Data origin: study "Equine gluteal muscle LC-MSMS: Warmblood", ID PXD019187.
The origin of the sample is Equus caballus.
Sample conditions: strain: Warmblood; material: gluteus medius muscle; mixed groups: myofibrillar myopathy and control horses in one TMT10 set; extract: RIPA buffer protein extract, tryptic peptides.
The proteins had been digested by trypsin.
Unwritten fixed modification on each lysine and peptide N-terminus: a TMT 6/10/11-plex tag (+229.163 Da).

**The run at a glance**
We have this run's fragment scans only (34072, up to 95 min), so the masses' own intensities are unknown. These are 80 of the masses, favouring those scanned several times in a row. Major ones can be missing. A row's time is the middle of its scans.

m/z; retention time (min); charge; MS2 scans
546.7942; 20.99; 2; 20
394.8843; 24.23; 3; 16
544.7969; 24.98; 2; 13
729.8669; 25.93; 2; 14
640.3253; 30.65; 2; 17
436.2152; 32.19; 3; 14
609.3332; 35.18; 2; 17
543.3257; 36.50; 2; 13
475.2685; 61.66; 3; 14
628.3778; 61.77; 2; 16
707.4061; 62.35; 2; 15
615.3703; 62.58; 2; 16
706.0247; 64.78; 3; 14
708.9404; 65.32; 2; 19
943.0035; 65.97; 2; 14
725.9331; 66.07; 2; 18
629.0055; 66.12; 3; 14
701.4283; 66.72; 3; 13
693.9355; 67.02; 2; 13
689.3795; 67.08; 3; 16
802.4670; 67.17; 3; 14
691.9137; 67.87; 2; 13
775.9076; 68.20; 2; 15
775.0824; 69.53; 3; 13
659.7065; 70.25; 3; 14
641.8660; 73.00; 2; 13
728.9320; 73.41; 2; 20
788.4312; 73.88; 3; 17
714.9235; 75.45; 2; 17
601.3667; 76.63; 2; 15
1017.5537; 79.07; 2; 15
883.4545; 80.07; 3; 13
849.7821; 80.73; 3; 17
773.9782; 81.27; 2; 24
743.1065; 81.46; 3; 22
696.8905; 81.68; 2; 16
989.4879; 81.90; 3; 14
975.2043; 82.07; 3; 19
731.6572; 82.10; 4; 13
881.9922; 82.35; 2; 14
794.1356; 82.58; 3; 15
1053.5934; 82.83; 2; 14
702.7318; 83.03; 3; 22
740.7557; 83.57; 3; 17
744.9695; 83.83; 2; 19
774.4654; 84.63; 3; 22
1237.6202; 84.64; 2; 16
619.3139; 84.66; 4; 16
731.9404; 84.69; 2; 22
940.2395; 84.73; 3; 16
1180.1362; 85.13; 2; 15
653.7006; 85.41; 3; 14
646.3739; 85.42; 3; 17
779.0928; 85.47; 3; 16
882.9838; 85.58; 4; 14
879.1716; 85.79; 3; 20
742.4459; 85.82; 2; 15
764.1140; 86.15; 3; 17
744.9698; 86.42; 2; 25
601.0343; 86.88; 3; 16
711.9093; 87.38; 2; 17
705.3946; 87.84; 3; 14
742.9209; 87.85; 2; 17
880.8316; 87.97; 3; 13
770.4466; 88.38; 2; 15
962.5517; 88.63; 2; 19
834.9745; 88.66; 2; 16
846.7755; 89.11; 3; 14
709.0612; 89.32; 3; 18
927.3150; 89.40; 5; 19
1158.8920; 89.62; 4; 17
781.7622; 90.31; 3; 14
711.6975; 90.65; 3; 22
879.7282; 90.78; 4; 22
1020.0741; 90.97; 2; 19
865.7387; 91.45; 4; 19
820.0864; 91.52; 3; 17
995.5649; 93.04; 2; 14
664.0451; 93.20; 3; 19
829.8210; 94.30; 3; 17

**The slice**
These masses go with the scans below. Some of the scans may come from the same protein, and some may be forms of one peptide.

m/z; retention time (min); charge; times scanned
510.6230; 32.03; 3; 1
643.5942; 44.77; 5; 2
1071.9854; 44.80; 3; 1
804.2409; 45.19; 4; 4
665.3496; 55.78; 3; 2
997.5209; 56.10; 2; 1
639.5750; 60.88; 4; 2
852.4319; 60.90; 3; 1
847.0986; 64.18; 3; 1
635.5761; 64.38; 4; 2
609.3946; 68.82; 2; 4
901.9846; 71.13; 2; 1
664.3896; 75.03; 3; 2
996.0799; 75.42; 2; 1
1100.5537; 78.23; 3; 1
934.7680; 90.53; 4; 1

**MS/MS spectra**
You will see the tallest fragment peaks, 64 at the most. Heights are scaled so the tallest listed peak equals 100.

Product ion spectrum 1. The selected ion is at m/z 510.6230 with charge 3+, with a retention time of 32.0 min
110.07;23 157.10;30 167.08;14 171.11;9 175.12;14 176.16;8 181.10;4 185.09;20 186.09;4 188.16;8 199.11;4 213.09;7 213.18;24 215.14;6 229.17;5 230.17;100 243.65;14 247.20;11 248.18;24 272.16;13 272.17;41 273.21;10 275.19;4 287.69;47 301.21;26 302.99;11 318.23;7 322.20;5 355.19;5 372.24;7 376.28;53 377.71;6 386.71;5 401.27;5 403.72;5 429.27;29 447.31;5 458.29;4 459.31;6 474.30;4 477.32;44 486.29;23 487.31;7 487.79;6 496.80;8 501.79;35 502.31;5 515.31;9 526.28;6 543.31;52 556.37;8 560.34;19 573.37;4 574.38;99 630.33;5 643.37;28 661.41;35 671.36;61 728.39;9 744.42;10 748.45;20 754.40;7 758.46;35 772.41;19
Leading candidate: AQGGQTPSPTK - 99%
Source protein: RNA-binding protein 24 (CAP2, A0A5F5PW32)
Peaks accounted for: 230.17 intact tag | 574.38 y3 | 671.36 b5 | 376.28 y1 | 543.31 b4 | 287.69 y3++ | 477.32 y2 | 758.46 y5 | 661.41 y4 | 157.10 int PS-CO | 429.27 b2 | 643.37 a5 | 301.21 b1 | 486.29 b3 | 185.09 int PS | 772.41 b6 | 167.08 int PS-H2O | 744.42 a6 | 273.21 a1 | 515.31 a4 | 171.11 int TP-CO | 556.37 y3-H2O | 754.40 b6-H2O | 459.31 y2-H2O | 526.28 b4-NH3 | 322.20 y4-H2O++ | 401.27 a2 | 186.09 int QG | 199.11 int TP | 181.10 int TP-H2O | 458.29 a3

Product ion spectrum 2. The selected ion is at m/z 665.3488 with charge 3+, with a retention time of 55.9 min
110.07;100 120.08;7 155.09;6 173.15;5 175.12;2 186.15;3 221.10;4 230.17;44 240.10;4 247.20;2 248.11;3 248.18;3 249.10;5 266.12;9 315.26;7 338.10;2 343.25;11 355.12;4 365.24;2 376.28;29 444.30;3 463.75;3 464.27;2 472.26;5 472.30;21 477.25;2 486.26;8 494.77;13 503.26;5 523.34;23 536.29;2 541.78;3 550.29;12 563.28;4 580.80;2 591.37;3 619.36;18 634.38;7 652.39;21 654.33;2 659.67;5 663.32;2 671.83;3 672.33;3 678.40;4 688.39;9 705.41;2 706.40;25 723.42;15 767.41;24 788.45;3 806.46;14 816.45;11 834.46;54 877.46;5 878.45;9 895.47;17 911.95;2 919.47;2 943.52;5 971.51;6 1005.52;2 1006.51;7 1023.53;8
Leading candidate: IEFSQHQQDEFK - 99%
Source protein: Myosin light chain 1/3, skeletal muscle isoform (MYL1, F7AX54)
Peaks accounted for: 110.07 Imm-H | 834.46 b5 | 230.17 intact tag | 376.28 y1 | 706.40 b4 | 767.41 y4 | 523.34 y2 | 472.30 b2 | 652.39 y3 | 619.36 b3 | 895.47 y5 | 806.46 a5 | 550.29 b7++ | 816.45 b5-H2O | 343.25 b1 | 688.39 b4-H2O | 266.12 int QH | 878.45 y5-NH3 | 486.26 b6++ | 1023.53 y6 | 315.26 a1 | 1006.51 y6-NH3 | 634.38 y3-H2O | 120.08 Imm-F | 971.51 b6 | 943.52 a6 | 659.67 precursor-NH3+++ | 877.46 y5-H2O | 503.26 y6-H2O++ | 678.40 a4 | 541.78 b7-NH3++ | 672.33 b9++ isotope | 591.37 a3 | 671.83 b9++ | 444.30 a2 | 580.80 y7++ | 1005.52 y6-H2O | 663.32 b9-NH3++ | 477.25 b6-H2O++

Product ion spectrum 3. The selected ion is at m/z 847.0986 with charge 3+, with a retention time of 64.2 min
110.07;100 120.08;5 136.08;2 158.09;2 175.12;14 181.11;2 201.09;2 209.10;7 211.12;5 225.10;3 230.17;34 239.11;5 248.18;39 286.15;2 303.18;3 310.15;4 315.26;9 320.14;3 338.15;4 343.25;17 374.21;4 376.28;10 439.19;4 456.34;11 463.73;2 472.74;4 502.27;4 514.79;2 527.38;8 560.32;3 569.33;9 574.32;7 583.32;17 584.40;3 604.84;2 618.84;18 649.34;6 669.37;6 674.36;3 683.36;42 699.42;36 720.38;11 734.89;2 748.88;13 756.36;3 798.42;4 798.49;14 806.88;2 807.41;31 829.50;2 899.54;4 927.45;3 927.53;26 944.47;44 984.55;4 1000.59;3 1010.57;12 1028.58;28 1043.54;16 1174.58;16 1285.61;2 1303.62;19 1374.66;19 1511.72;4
Leading candidate: ILAGDVETHAEMVHSAFQAQR - 99%
Source protein: RNA-binding protein 24 (CAP2, A0A5F5PW32)
Peaks accounted for: 110.07 Imm-H | 944.47 y8 | 683.36 b11++ | 699.42 b5 | 230.17 intact tag | 807.41 y7 | 1028.58 b8 | 927.53 b7 | 1303.62 y11 | 1374.66 y12 | 618.84 b10++ | 343.25 b1 | 583.32 b9++ | 1043.54 y9 | 1174.58 y10 | 175.12 y1 | 798.49 b6 | 748.88 b12++ | 1010.57 b8-H2O | 456.34 b2 | 720.38 y6 | 315.26 a1 | 527.38 b3 | 209.10 int HA | 574.32 b9-H2O++ | 649.34 y5 | 239.11 int TH | 120.08 Imm-F | 211.12 int TH-CO | 472.74 y8++ | 374.21 y3 | 1511.72 y13 | 338.15 int HAE | 502.27 y4 | 899.54 a7 | 798.42 b13++ | 310.15 int THA | 439.19 int ETHA | 756.36 y13++ | 927.45 y8-NH3 | 1000.59 a8 | 584.40 b4 | 225.10 int HS | 303.18 y2 | 320.14 int HAE-H2O | 674.36 b11-H2O++ | 181.11 int HA-CO | 286.15 y2-NH3 | 158.09 y1-NH3 | 806.88 y14++ | 1285.61 y11-H2O | 201.09 int AE | 463.73 y8-H2O++

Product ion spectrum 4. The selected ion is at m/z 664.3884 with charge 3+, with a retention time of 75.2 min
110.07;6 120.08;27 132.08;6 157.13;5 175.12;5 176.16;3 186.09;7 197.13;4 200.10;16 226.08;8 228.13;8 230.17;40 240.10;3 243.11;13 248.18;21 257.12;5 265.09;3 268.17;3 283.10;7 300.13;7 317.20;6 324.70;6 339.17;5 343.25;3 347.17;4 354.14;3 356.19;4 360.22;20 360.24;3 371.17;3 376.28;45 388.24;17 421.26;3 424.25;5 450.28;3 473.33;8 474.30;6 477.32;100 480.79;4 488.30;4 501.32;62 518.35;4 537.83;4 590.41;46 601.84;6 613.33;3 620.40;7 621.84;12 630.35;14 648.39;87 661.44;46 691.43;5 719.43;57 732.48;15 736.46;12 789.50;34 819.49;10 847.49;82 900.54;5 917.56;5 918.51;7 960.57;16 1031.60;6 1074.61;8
Leading candidate: SALFAQLNQGAAITK - 99%
Source protein: RNA-binding protein 24 (CAP2, A0A5F5PW32)
Peaks accounted for: 477.32 y2 | 648.39 b4 | 847.49 b6 | 501.32 b3 | 719.43 b5 | 661.44 y4 | 590.41 y3 | 376.28 y1 | 230.17 intact tag | 789.50 y6 | 120.08 Imm-F | 388.24 b2 | 200.10 int AQ | 960.57 b7 | 732.48 y5 | 243.11 int NQ | 819.49 a6 | 1074.61 b8 | 228.13 int LN | 473.33 a3 | 300.13 int NQG | 186.09 int QG | 620.40 a4 | 317.20 b1 | 1031.60 y8 | 917.56 y7 | 900.54 y7-NH3 | 257.12 int QGA | 691.43 a5 | 356.19 int QLN | 347.17 int FAQ | 360.24 a2 | 371.17 int NQGA | 450.28 y7-H2O++

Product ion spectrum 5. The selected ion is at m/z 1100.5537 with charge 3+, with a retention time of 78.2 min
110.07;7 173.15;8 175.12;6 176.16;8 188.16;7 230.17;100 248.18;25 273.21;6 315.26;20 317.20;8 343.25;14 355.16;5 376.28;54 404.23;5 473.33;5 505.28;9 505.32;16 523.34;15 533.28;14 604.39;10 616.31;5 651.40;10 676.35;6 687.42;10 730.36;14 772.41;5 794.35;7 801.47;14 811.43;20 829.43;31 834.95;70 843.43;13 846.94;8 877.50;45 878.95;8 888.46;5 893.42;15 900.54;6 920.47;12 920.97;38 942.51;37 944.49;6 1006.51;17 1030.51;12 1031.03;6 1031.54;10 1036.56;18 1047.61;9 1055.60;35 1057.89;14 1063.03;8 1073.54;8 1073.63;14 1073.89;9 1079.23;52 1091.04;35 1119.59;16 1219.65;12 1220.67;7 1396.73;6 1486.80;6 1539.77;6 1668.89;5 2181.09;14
Leading candidate: SSEM[Oxidation]NVLIPQDGDYREFPVPEQFK - 99%
Source protein: RNA-binding protein 24 (CAP2, A0A5F5PW32)
Peaks accounted for: 230.17 intact tag | 834.95 y11++ | 376.28 y1 | 1079.23 precursor-CH4SO+++ | 877.50 y5 | 920.97 y13++ | 942.51 b7-CH4SO | 1091.04 y16++ | 1055.60 b8-CH4SO | 829.43 b6-CH4SO | 1006.51 b7 | 1119.59 b8 | 893.42 b6 | 523.34 y2 | 2181.09 y16 | 730.36 b5-CH4SO | 533.28 b3 | 651.40 y3 | 505.28 a3 | 317.20 b1 | 794.35 b5 | 616.31 b4-CH4SO | 404.23 b2 | 1668.89 y11 | 355.16 int PEQ

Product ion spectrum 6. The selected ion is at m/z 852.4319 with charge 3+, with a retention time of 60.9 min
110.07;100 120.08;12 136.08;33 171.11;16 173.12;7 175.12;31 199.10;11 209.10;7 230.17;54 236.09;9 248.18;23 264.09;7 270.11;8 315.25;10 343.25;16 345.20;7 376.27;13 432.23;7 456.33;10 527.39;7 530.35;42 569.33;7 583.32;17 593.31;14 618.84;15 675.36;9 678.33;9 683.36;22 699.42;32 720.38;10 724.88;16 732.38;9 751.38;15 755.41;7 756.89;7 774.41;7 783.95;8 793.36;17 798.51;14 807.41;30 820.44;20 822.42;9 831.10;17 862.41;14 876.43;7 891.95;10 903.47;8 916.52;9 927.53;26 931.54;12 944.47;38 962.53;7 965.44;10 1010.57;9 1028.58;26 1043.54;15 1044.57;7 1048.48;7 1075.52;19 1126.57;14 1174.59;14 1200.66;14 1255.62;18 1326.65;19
Against scan 3, this peptide measures about 16.00 Da heavier. The peaks in common include that scan's b9++, b10++, b11++, y1, y6, y7, y8 and y9. Moved by the same mass, divided by the ion's charge: that scan's b12++ to 756.89.
Leading candidate: ILAGDVETHAEM[Oxidation]VHSAFQAQR - 99%
Source protein: RNA-binding protein 24 (CAP2, A0A5F5PW32)
Peaks accounted for: 110.07 Imm-H | 230.17 intact tag | 944.47 y8 | 699.42 b5 | 175.12 y1 | 807.41 y7 | 1028.58 b8 | 683.36 b11++ | 1326.65 y12-CH4SO | 1255.62 y11-CH4SO | 583.32 b9++ | 831.10 precursor-CH4SO+++ | 1043.54 y9 | 618.84 b10++ | 1126.57 y10-CH4SO | 120.08 Imm-F | 456.33 b2 | 720.38 y6 | 1010.57 b8-H2O | 756.89 b12++

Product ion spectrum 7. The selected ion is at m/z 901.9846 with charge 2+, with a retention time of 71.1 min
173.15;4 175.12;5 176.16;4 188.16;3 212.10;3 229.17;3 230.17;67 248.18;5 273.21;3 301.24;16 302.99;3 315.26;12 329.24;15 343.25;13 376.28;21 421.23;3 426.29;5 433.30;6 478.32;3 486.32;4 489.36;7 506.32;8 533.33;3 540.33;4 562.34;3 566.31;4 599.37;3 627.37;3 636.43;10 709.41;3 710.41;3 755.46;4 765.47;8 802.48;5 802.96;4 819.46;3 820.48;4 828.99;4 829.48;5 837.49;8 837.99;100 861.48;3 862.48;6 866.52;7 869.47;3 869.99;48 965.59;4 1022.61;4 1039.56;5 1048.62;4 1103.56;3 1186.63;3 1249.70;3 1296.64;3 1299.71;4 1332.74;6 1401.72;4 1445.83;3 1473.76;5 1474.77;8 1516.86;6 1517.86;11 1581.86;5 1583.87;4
Leading candidate: LM[Oxidation]NSM[Oxidation]VTEFLK - 99%
Source protein: RNA-binding protein 24 (CAP2, A0A5F5PW32)
Peaks accounted for: 230.17 intact tag | 869.99 precursor-CH4SO++ | 376.28 y1 | 343.25 b1 | 315.26 a1 | 636.43 y3 | 765.47 y4 | 866.52 y5 | 489.36 y2 | 426.29 b2-CH4SO | 1048.62 y7-CH4SO | 540.33 b3-CH4SO | 965.59 y6 | 627.37 b4-CH4SO | 1103.56 b8-CH4SO | 1249.70 y9-CH4SO

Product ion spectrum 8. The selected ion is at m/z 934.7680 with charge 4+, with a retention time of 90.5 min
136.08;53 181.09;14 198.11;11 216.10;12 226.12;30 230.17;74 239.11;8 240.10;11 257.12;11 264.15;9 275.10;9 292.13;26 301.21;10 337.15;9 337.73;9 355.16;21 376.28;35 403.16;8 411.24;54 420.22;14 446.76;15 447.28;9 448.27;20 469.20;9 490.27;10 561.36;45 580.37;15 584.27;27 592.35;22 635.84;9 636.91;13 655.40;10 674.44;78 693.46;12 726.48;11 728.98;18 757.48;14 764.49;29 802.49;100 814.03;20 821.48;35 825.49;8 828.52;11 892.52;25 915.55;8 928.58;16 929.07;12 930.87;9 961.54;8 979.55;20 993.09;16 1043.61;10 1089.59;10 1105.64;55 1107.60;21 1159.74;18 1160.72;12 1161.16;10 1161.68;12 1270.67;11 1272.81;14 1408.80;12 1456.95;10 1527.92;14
Leading candidate: AFLLM[Oxidation]ASQYQQPQENDVAALLKPISEK - 99%
Source protein: RNA-binding protein 24 (CAP2, A0A5F5PW32)
Peaks accounted for: 802.49 y5 | 674.44 b4 | 1105.64 y16++ | 136.08 Imm-Y | 561.36 b3 | 376.28 y1 | 821.48 b5 | 226.12 int QP | 764.49 y10++ | 292.13 int QY | 892.52 b6 | 592.35 y3 | 1107.60 b8 | 355.16 int PQE | 814.03 y11++ | 979.55 b7 | 728.98 y9++ | 1159.74 y6 | 993.09 y14++ | 580.37 y6++ | 757.48 b5-CH4SO | 693.46 y8++ | 216.10 int SQ | 828.52 b6-CH4SO | 257.12 int QQ | 1270.67 b9 | 1089.59 b8-H2O | 1161.16 y17-NH3++ | 1043.61 b8-CH4SO | 301.21 b1 | 1456.95 y9 | 337.15 int PQE-H2O | 961.54 b7-H2O | 915.55 b7-CH4SO

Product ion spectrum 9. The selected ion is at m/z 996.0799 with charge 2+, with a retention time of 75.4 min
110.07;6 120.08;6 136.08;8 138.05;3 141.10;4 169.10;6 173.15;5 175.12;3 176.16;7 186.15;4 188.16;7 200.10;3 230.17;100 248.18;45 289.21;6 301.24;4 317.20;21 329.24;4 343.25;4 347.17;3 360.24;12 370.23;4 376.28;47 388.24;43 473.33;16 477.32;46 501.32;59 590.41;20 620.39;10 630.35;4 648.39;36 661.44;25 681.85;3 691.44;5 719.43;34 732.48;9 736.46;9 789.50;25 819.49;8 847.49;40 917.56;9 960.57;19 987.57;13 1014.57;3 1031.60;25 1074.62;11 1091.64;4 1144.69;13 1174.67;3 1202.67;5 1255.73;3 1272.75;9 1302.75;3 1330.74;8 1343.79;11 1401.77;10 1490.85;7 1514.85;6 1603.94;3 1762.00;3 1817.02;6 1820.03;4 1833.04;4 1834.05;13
Same neutral mass as scan 4, at another charge and at about the same time. Recurring here: scan 4's y1, y2, y3, y4, y5, y6, y7 and y8.
Leading candidate: SALFAQLNQGAAITK - 99%
Source protein: RNA-binding protein 24 (CAP2, A0A5F5PW32)
Peaks accounted for: 230.17 intact tag | 501.32 b3 | 376.28 y1 | 477.32 y2 | 388.24 b2 | 847.49 b6 | 648.39 b4 | 719.43 b5 | 1031.60 y8 | 789.50 y6 | 661.44 y4 | 317.20 b1 | 590.41 y3 | 960.57 b7 | 473.33 a3 | 987.57 precursor-NH3++ | 1144.69 y9 | 360.24 a2 | 1343.79 y11 | 1074.62 b8 | 620.39 a4 | 1401.77 b12 | 917.56 y7 | 1272.75 y10 | 732.48 y5 | 819.49 a6 | 1330.74 b11 | 1490.85 y12 | 289.21 a1 | 120.08 Imm-F | 1514.85 b13 | 691.44 a5 | 1202.67 b9 | 370.23 b2-H2O | 1014.57 y8-NH3 | 200.10 int AQ | 1603.94 y13 | 1255.73 y10-NH3 | 1174.67 a9 | 347.17 int FAQ

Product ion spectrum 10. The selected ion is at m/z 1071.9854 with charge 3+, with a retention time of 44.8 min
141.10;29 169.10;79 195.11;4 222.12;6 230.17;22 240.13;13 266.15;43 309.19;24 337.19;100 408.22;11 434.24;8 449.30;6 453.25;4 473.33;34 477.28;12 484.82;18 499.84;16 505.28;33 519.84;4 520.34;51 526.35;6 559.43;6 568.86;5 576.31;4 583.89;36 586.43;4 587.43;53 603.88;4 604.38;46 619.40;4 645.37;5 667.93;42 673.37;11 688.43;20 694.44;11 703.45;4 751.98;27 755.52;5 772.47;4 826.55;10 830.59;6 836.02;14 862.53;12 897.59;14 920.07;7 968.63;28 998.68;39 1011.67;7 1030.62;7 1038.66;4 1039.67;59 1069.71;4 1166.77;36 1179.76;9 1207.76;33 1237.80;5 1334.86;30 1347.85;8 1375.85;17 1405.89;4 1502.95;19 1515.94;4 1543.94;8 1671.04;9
Leading candidate: KPAAAAAPAPAPAPAPAPAPAPAKPK - 99%
Source protein: Myosin light chain 1/3, skeletal muscle isoform (MYL1, F7AX54)
Peaks accounted for: 337.19 int APAP | 169.10 int PA | 1039.67 b7 | 587.43 b1 | 520.34 b7++ | 604.38 b9++ | 266.15 int PAP | 667.93 y9++ | 998.68 y5 | 583.89 y7++ | 1166.77 y7 | 473.33 y2 | 505.28 int PAPAPA | 1207.76 b9 | 1334.86 y9 | 141.10 int PA-CO | 968.63 b6 | 751.98 y11++ | 230.17 intact tag | 688.43 b11++ | 1502.95 y11 | 484.82 b6++ | 1375.85 b11 | 499.84 y5++ | 897.59 b5 | 836.02 y13++ | 240.13 int PAA | 694.44 int PAPAK | 826.55 b4 | 1179.76 a9 | 1671.04 y13 | 434.24 int PAPAP | 1347.85 a11 | 1543.94 b13 | 1011.67 a7 | 920.07 y15++ | 830.59 y3 | 526.35 int PAK | 559.43 a1 | 449.30 b5++ | 568.86 b8++ | 1237.80 y8 | 755.52 b3 | 1515.94 a13 | 772.47 b13++ | 703.45 y10++ | 619.40 y8++ | 453.25 int PAAAAA | 1405.89 y10 | 1069.71 y6

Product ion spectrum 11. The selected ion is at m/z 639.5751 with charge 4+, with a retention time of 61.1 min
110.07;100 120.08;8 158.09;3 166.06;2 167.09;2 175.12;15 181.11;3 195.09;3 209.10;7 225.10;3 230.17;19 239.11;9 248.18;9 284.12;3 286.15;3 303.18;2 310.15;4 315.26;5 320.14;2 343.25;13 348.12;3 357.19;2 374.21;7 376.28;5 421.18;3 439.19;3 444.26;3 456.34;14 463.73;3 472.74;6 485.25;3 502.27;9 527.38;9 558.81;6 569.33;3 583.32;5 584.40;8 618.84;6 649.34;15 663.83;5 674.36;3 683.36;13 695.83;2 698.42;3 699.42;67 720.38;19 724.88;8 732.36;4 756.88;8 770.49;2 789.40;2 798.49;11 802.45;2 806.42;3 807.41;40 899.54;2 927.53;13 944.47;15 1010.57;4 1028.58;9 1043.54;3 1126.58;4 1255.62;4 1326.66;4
Same neutral mass as scan 6, at another charge and at about the same time. The peaks in common include scan 6's b10++, b11++, b12++, y1, y6, y7, y8 and y9.
Leading candidate: ILAGDVETHAEM[Oxidation]VHSAFQAQR - 99%
Source protein: RNA-binding protein 24 (CAP2, A0A5F5PW32)
Peaks accounted for: 110.07 Imm-H | 699.42 b5 | 807.41 y7 | 720.38 y6 | 230.17 intact tag | 175.12 y1 | 649.34 y5 | 944.47 y8 | 456.34 b2 | 927.53 b7 | 343.25 b1 | 683.36 b11++ | 798.49 b6 | 1028.58 b8 | 527.38 b3 | 239.11 int TH | 502.27 y4 | 756.88 b12++ | 120.08 Imm-F | 584.40 b4 | 374.21 y3 | 209.10 int HA | 618.84 b10++ | 472.74 y8++ | 315.26 a1 | 583.32 b9++ | 663.83 y12-CH4SO++ | 1255.62 y11-CH4SO | 1326.66 y12-CH4SO | 1010.57 b8-H2O | 1126.58 y10-CH4SO | 310.15 int THA | 1043.54 y9 | 439.19 int ETHA | 463.73 y8-H2O++ | 348.12 int AEM[Oxidation] | 181.11 int HA-CO | 806.42 b13++ | 674.36 b11-H2O++ | 485.25 y4-NH3 | 286.15 y2-NH3 | 225.10 int HS | 158.09 y1-NH3 | 789.40 y7-H2O | 357.19 y3-NH3 | 695.83 y12++ | 770.49 a6 | 899.54 a7 | 303.18 y2

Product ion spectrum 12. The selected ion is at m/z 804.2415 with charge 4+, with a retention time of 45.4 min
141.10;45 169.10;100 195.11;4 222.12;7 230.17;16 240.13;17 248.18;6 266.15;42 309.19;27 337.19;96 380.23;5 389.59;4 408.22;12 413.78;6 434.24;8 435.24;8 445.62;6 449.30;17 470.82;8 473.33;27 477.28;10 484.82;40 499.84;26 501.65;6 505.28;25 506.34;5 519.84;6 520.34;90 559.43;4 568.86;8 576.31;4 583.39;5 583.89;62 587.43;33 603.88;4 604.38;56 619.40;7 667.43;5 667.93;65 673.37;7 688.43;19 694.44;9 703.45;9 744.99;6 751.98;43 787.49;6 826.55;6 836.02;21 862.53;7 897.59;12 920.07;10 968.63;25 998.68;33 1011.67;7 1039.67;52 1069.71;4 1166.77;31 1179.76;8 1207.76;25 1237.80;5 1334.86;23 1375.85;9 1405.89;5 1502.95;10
Same neutral mass as scan 10, at another charge. Shared peaks include scan 10's y9, y9++, y10, y10++, y11, y11++, y13++ and y15++.
Leading candidate: KPAAAAAPAPAPAPAPAPAPAPAKPK - 99%
Source protein: Myosin light chain 1/3, skeletal muscle isoform (MYL1, F7AX54)
Peaks accounted for: 169.10 int PA | 337.19 int APAP | 520.34 b7++ | 667.93 y9++ | 583.89 y7++ | 604.38 b9++ | 1039.67 b7 | 141.10 int PA-CO | 751.98 y11++ | 266.15 int PAP | 484.82 b6++ | 998.68 y5 | 587.43 b1 | 1166.77 y7 | 473.33 y2 | 499.84 y5++ | 1207.76 b9 | 968.63 b6 | 505.28 int PAPAPA | 1334.86 y9 | 836.02 y13++ | 688.43 b11++ | 240.13 int PAA | 449.30 b5++ | 230.17 intact tag | 897.59 b5 | 1502.95 y11 | 920.07 y15++ | 703.45 y10++ | 694.44 int PAPAK | 1375.85 b11 | 568.86 b8++ | 1179.76 a9 | 434.24 int PAPAP | 1011.67 a7 | 619.40 y8++ | 445.62 y9+++ | 787.49 y12++ | 826.55 b4 | 413.78 b4++ | 501.65 y11+++ | 1237.80 y8 | 1405.89 y10 | 559.43 a1 | 389.59 y7+++ | 1069.71 y6

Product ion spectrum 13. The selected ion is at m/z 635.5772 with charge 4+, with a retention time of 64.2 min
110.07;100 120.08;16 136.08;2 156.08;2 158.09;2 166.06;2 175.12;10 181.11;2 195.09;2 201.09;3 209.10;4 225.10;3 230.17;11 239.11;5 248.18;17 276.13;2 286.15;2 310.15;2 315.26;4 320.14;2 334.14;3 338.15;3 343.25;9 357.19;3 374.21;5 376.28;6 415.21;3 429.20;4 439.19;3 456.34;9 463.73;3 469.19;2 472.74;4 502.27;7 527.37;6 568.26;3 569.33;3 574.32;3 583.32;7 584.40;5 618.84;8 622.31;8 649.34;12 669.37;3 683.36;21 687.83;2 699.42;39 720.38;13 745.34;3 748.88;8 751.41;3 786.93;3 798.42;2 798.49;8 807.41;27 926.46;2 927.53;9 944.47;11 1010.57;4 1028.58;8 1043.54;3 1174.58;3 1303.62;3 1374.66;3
Same neutral mass as scan 3, in a different charge state and at about the same time. Recurring here: that scan's y6, y7, y8, y8++, y9, y10, y11 and y12.
Leading candidate: ILAGDVETHAEMVHSAFQAQR - 99%
Source protein: RNA-binding protein 24 (CAP2, A0A5F5PW32)
Peaks accounted for: 110.07 Imm-H | 699.42 b5 | 807.41 y7 | 683.36 b11++ | 120.08 Imm-F | 720.38 y6 | 649.34 y5 | 230.17 intact tag | 944.47 y8 | 175.12 y1 | 456.34 b2 | 927.53 b7 | 343.25 b1 | 618.84 b10++ | 748.88 b12++ | 798.49 b6 | 1028.58 b8 | 502.27 y4 | 583.32 b9++ | 527.37 b3 | 374.21 y3 | 239.11 int TH | 584.40 b4 | 472.74 y8++ | 209.10 int HA | 315.26 a1 | 1010.57 b8-H2O | 1043.54 y9 | 201.09 int AE | 463.73 y8-H2O++ | 1374.66 y12 | 357.19 y3-NH3 | 1303.62 y11 | 574.32 b9-H2O++ | 439.19 int ETHA | 225.10 int HS | 1174.58 y10 | 338.15 int HAE | 286.15 y2-NH3 | 798.42 b13++ | 469.19 int HAEM | 310.15 int THA | 926.46 y8-H2O | 158.09 y1-NH3 | 276.13 int FQ | 320.14 int HAE-H2O | 181.11 int HA-CO | 687.83 y12++

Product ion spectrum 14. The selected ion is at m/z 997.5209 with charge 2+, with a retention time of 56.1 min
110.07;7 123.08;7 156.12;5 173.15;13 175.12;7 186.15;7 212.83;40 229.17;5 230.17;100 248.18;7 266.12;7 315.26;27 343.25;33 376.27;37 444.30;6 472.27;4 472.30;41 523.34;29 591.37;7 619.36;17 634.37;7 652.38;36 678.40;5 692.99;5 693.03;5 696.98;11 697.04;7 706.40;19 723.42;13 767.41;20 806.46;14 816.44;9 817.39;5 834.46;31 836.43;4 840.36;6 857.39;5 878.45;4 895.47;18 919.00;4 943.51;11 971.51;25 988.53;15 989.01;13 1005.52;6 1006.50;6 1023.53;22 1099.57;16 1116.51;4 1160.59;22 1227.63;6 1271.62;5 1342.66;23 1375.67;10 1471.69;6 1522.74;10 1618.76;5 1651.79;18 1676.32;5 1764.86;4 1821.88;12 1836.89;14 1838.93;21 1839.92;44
The same neutral mass as scan 2, at another charge and at about the same time. Shared peaks include scan 2's b5, b6, y1, y2, y3, y4, y5 and y6.
Leading candidate: IEFSQHQQDEFK - 99%
Source protein: Myosin light chain 1/3, skeletal muscle isoform (MYL1, F7AX54)
Peaks accounted for: 230.17 intact tag | 472.30 b2 | 376.27 y1 | 652.38 y3 | 343.25 b1 | 834.46 b5 | 523.34 y2 | 315.26 a1 | 971.51 b6 | 1342.66 b9 | 1023.53 y6 | 1160.59 y7 | 767.41 y4 | 706.40 b4 | 895.47 y5 | 1651.79 y11 | 619.36 b3 | 1099.57 b7 | 806.46 a5 | 989.01 precursor-NH3++ | 943.51 a6 | 1375.67 y9 | 1522.74 y10 | 816.44 b5-H2O | 266.12 int QH | 634.37 y3-H2O | 110.07 Imm-H | 591.37 a3 | 1005.52 y6-H2O | 1471.69 b10 | 444.30 a2 | 1227.63 b8 | 1006.50 y6-NH3 | 817.39 y11-H2O++ | 1271.62 y8-NH3 | 1618.76 b11 | 678.40 a4 | 878.45 y5-NH3

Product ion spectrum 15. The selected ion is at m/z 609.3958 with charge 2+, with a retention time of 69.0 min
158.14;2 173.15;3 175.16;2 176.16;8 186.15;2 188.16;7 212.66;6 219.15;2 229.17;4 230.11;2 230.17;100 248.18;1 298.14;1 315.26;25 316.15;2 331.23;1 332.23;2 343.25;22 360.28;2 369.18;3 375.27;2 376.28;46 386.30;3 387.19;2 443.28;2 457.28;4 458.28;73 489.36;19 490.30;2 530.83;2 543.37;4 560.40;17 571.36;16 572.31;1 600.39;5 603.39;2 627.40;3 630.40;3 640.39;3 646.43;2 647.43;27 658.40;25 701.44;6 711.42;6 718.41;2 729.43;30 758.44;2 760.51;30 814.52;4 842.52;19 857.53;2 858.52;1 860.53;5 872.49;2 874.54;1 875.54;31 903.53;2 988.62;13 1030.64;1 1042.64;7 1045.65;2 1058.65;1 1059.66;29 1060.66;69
Leading candidate: IDLSAIK - 98%
Source protein: Myosin light chain 1/3, skeletal muscle isoform (MYL1, F7AX54)
Peaks accounted for: 230.17 intact tag | 458.28 b2 | 376.28 y1 | 875.54 y6 | 729.43 b5 | 760.51 y5 | 647.43 y4 | 315.26 a1 | 658.40 b4 | 343.25 b1 | 489.36 y2 | 842.52 b6 | 560.40 y3 | 571.36 b3 | 711.42 b5-H2O | 701.44 a5 | 600.39 precursor-H2O++ | 543.37 a3 | 814.52 a6 | 630.40 y4-NH3 | 640.39 b4-H2O | 387.19 int DLSA | 316.15 int DLS | 857.53 y6-H2O | 298.14 int DLS-H2O | 858.52 y6-NH3

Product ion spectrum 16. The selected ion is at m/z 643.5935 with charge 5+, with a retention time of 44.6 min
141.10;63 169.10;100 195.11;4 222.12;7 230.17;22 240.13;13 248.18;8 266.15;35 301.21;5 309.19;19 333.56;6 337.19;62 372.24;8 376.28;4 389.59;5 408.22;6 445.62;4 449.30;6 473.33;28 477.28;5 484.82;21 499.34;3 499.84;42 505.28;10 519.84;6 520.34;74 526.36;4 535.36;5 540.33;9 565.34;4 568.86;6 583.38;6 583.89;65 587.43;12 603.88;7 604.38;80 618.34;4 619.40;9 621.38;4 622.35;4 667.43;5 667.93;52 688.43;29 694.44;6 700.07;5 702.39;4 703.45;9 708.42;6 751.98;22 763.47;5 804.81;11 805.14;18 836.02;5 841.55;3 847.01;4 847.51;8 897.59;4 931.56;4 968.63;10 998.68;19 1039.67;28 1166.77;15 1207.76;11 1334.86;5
Same neutral mass as scan 10, in a different charge state and at about the same time. The peaks in common include scan 10's y7, y7++, y8++, y9, y9++, y10++, y11++ and y13++.
Leading candidate: KPAAAAAPAPAPAPAPAPAPAPAKPK - 99%
Source protein: Myosin light chain 1/3, skeletal muscle isoform (MYL1, F7AX54)
Peaks accounted for: 169.10 int PA | 604.38 b9++ | 520.34 b7++ | 583.89 y7++ | 141.10 int PA-CO | 337.19 int APAP | 667.93 y9++ | 499.84 y5++ | 266.15 int PAP | 688.43 b11++ | 473.33 y2 | 1039.67 b7 | 230.17 intact tag | 751.98 y11++ | 484.82 b6++ | 998.68 y5 | 1166.77 y7 | 240.13 int PAA | 587.43 b1 | 1207.76 b9 | 968.63 b6 | 505.28 int PAPAPA | 619.40 y8++ | 703.45 y10++ | 847.51 b15-H2O++ | 449.30 b5++ | 568.86 b8++ | 694.44 int PAPAK | 333.56 y5+++ | 836.02 y13++ | 389.59 y7+++ | 535.36 y6++ | 763.47 b13-H2O++ | 1334.86 y9 | 376.28 y1 | 526.36 int PAK | 897.59 b5 | 445.62 y9+++ | 931.56 b17-H2O++

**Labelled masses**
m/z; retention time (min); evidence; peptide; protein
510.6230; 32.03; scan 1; AQGGQTPSPTK; CAP2
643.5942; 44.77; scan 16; KPAAAAAPAPAPAPAPAPAPAPAKPK; MYL1
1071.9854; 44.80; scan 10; KPAAAAAPAPAPAPAPAPAPAPAKPK; MYL1
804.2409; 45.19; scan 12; KPAAAAAPAPAPAPAPAPAPAPAKPK; MYL1
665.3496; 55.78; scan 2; IEFSQHQQDEFK; MYL1
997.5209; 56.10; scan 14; IEFSQHQQDEFK; MYL1
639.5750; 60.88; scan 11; ILAGDVETHAEM[Oxidation]VHSAFQAQR; CAP2
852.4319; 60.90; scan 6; ILAGDVETHAEM[Oxidation]VHSAFQAQR; CAP2
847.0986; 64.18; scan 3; ILAGDVETHAEMVHSAFQAQR; CAP2
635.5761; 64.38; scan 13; ILAGDVETHAEMVHSAFQAQR; CAP2
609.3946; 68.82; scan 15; IDLSAIK; MYL1
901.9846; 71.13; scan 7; LM[Oxidation]NSM[Oxidation]VTEFLK; CAP2
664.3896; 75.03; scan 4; SALFAQLNQGAAITK; CAP2
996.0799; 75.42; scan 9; SALFAQLNQGAAITK; CAP2
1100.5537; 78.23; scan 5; SSEM[Oxidation]NVLIPQDGDYREFPVPEQFK; CAP2
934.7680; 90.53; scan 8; AFLLM[Oxidation]ASQYQQPQENDVAALLKPISEK; CAP2

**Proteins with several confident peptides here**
- Scans 1, 3, 4, 5, 6, 7, 8, 9, 11 and 13: 6 peptides of RNA-binding protein 24 (CAP2, A0A5F5PW32). These scans cover residues 168-178, 182-229, 377-391, 410-420 and 553-576 of its 593 residues.
- Scans 2, 10, 12, 14, 15 and 16: 3 peptides of Myosin light chain 1/3, skeletal muscle isoform (MYL1, F7AX54). These scans cover residues 9-34 and 38-56 of its 194 residues.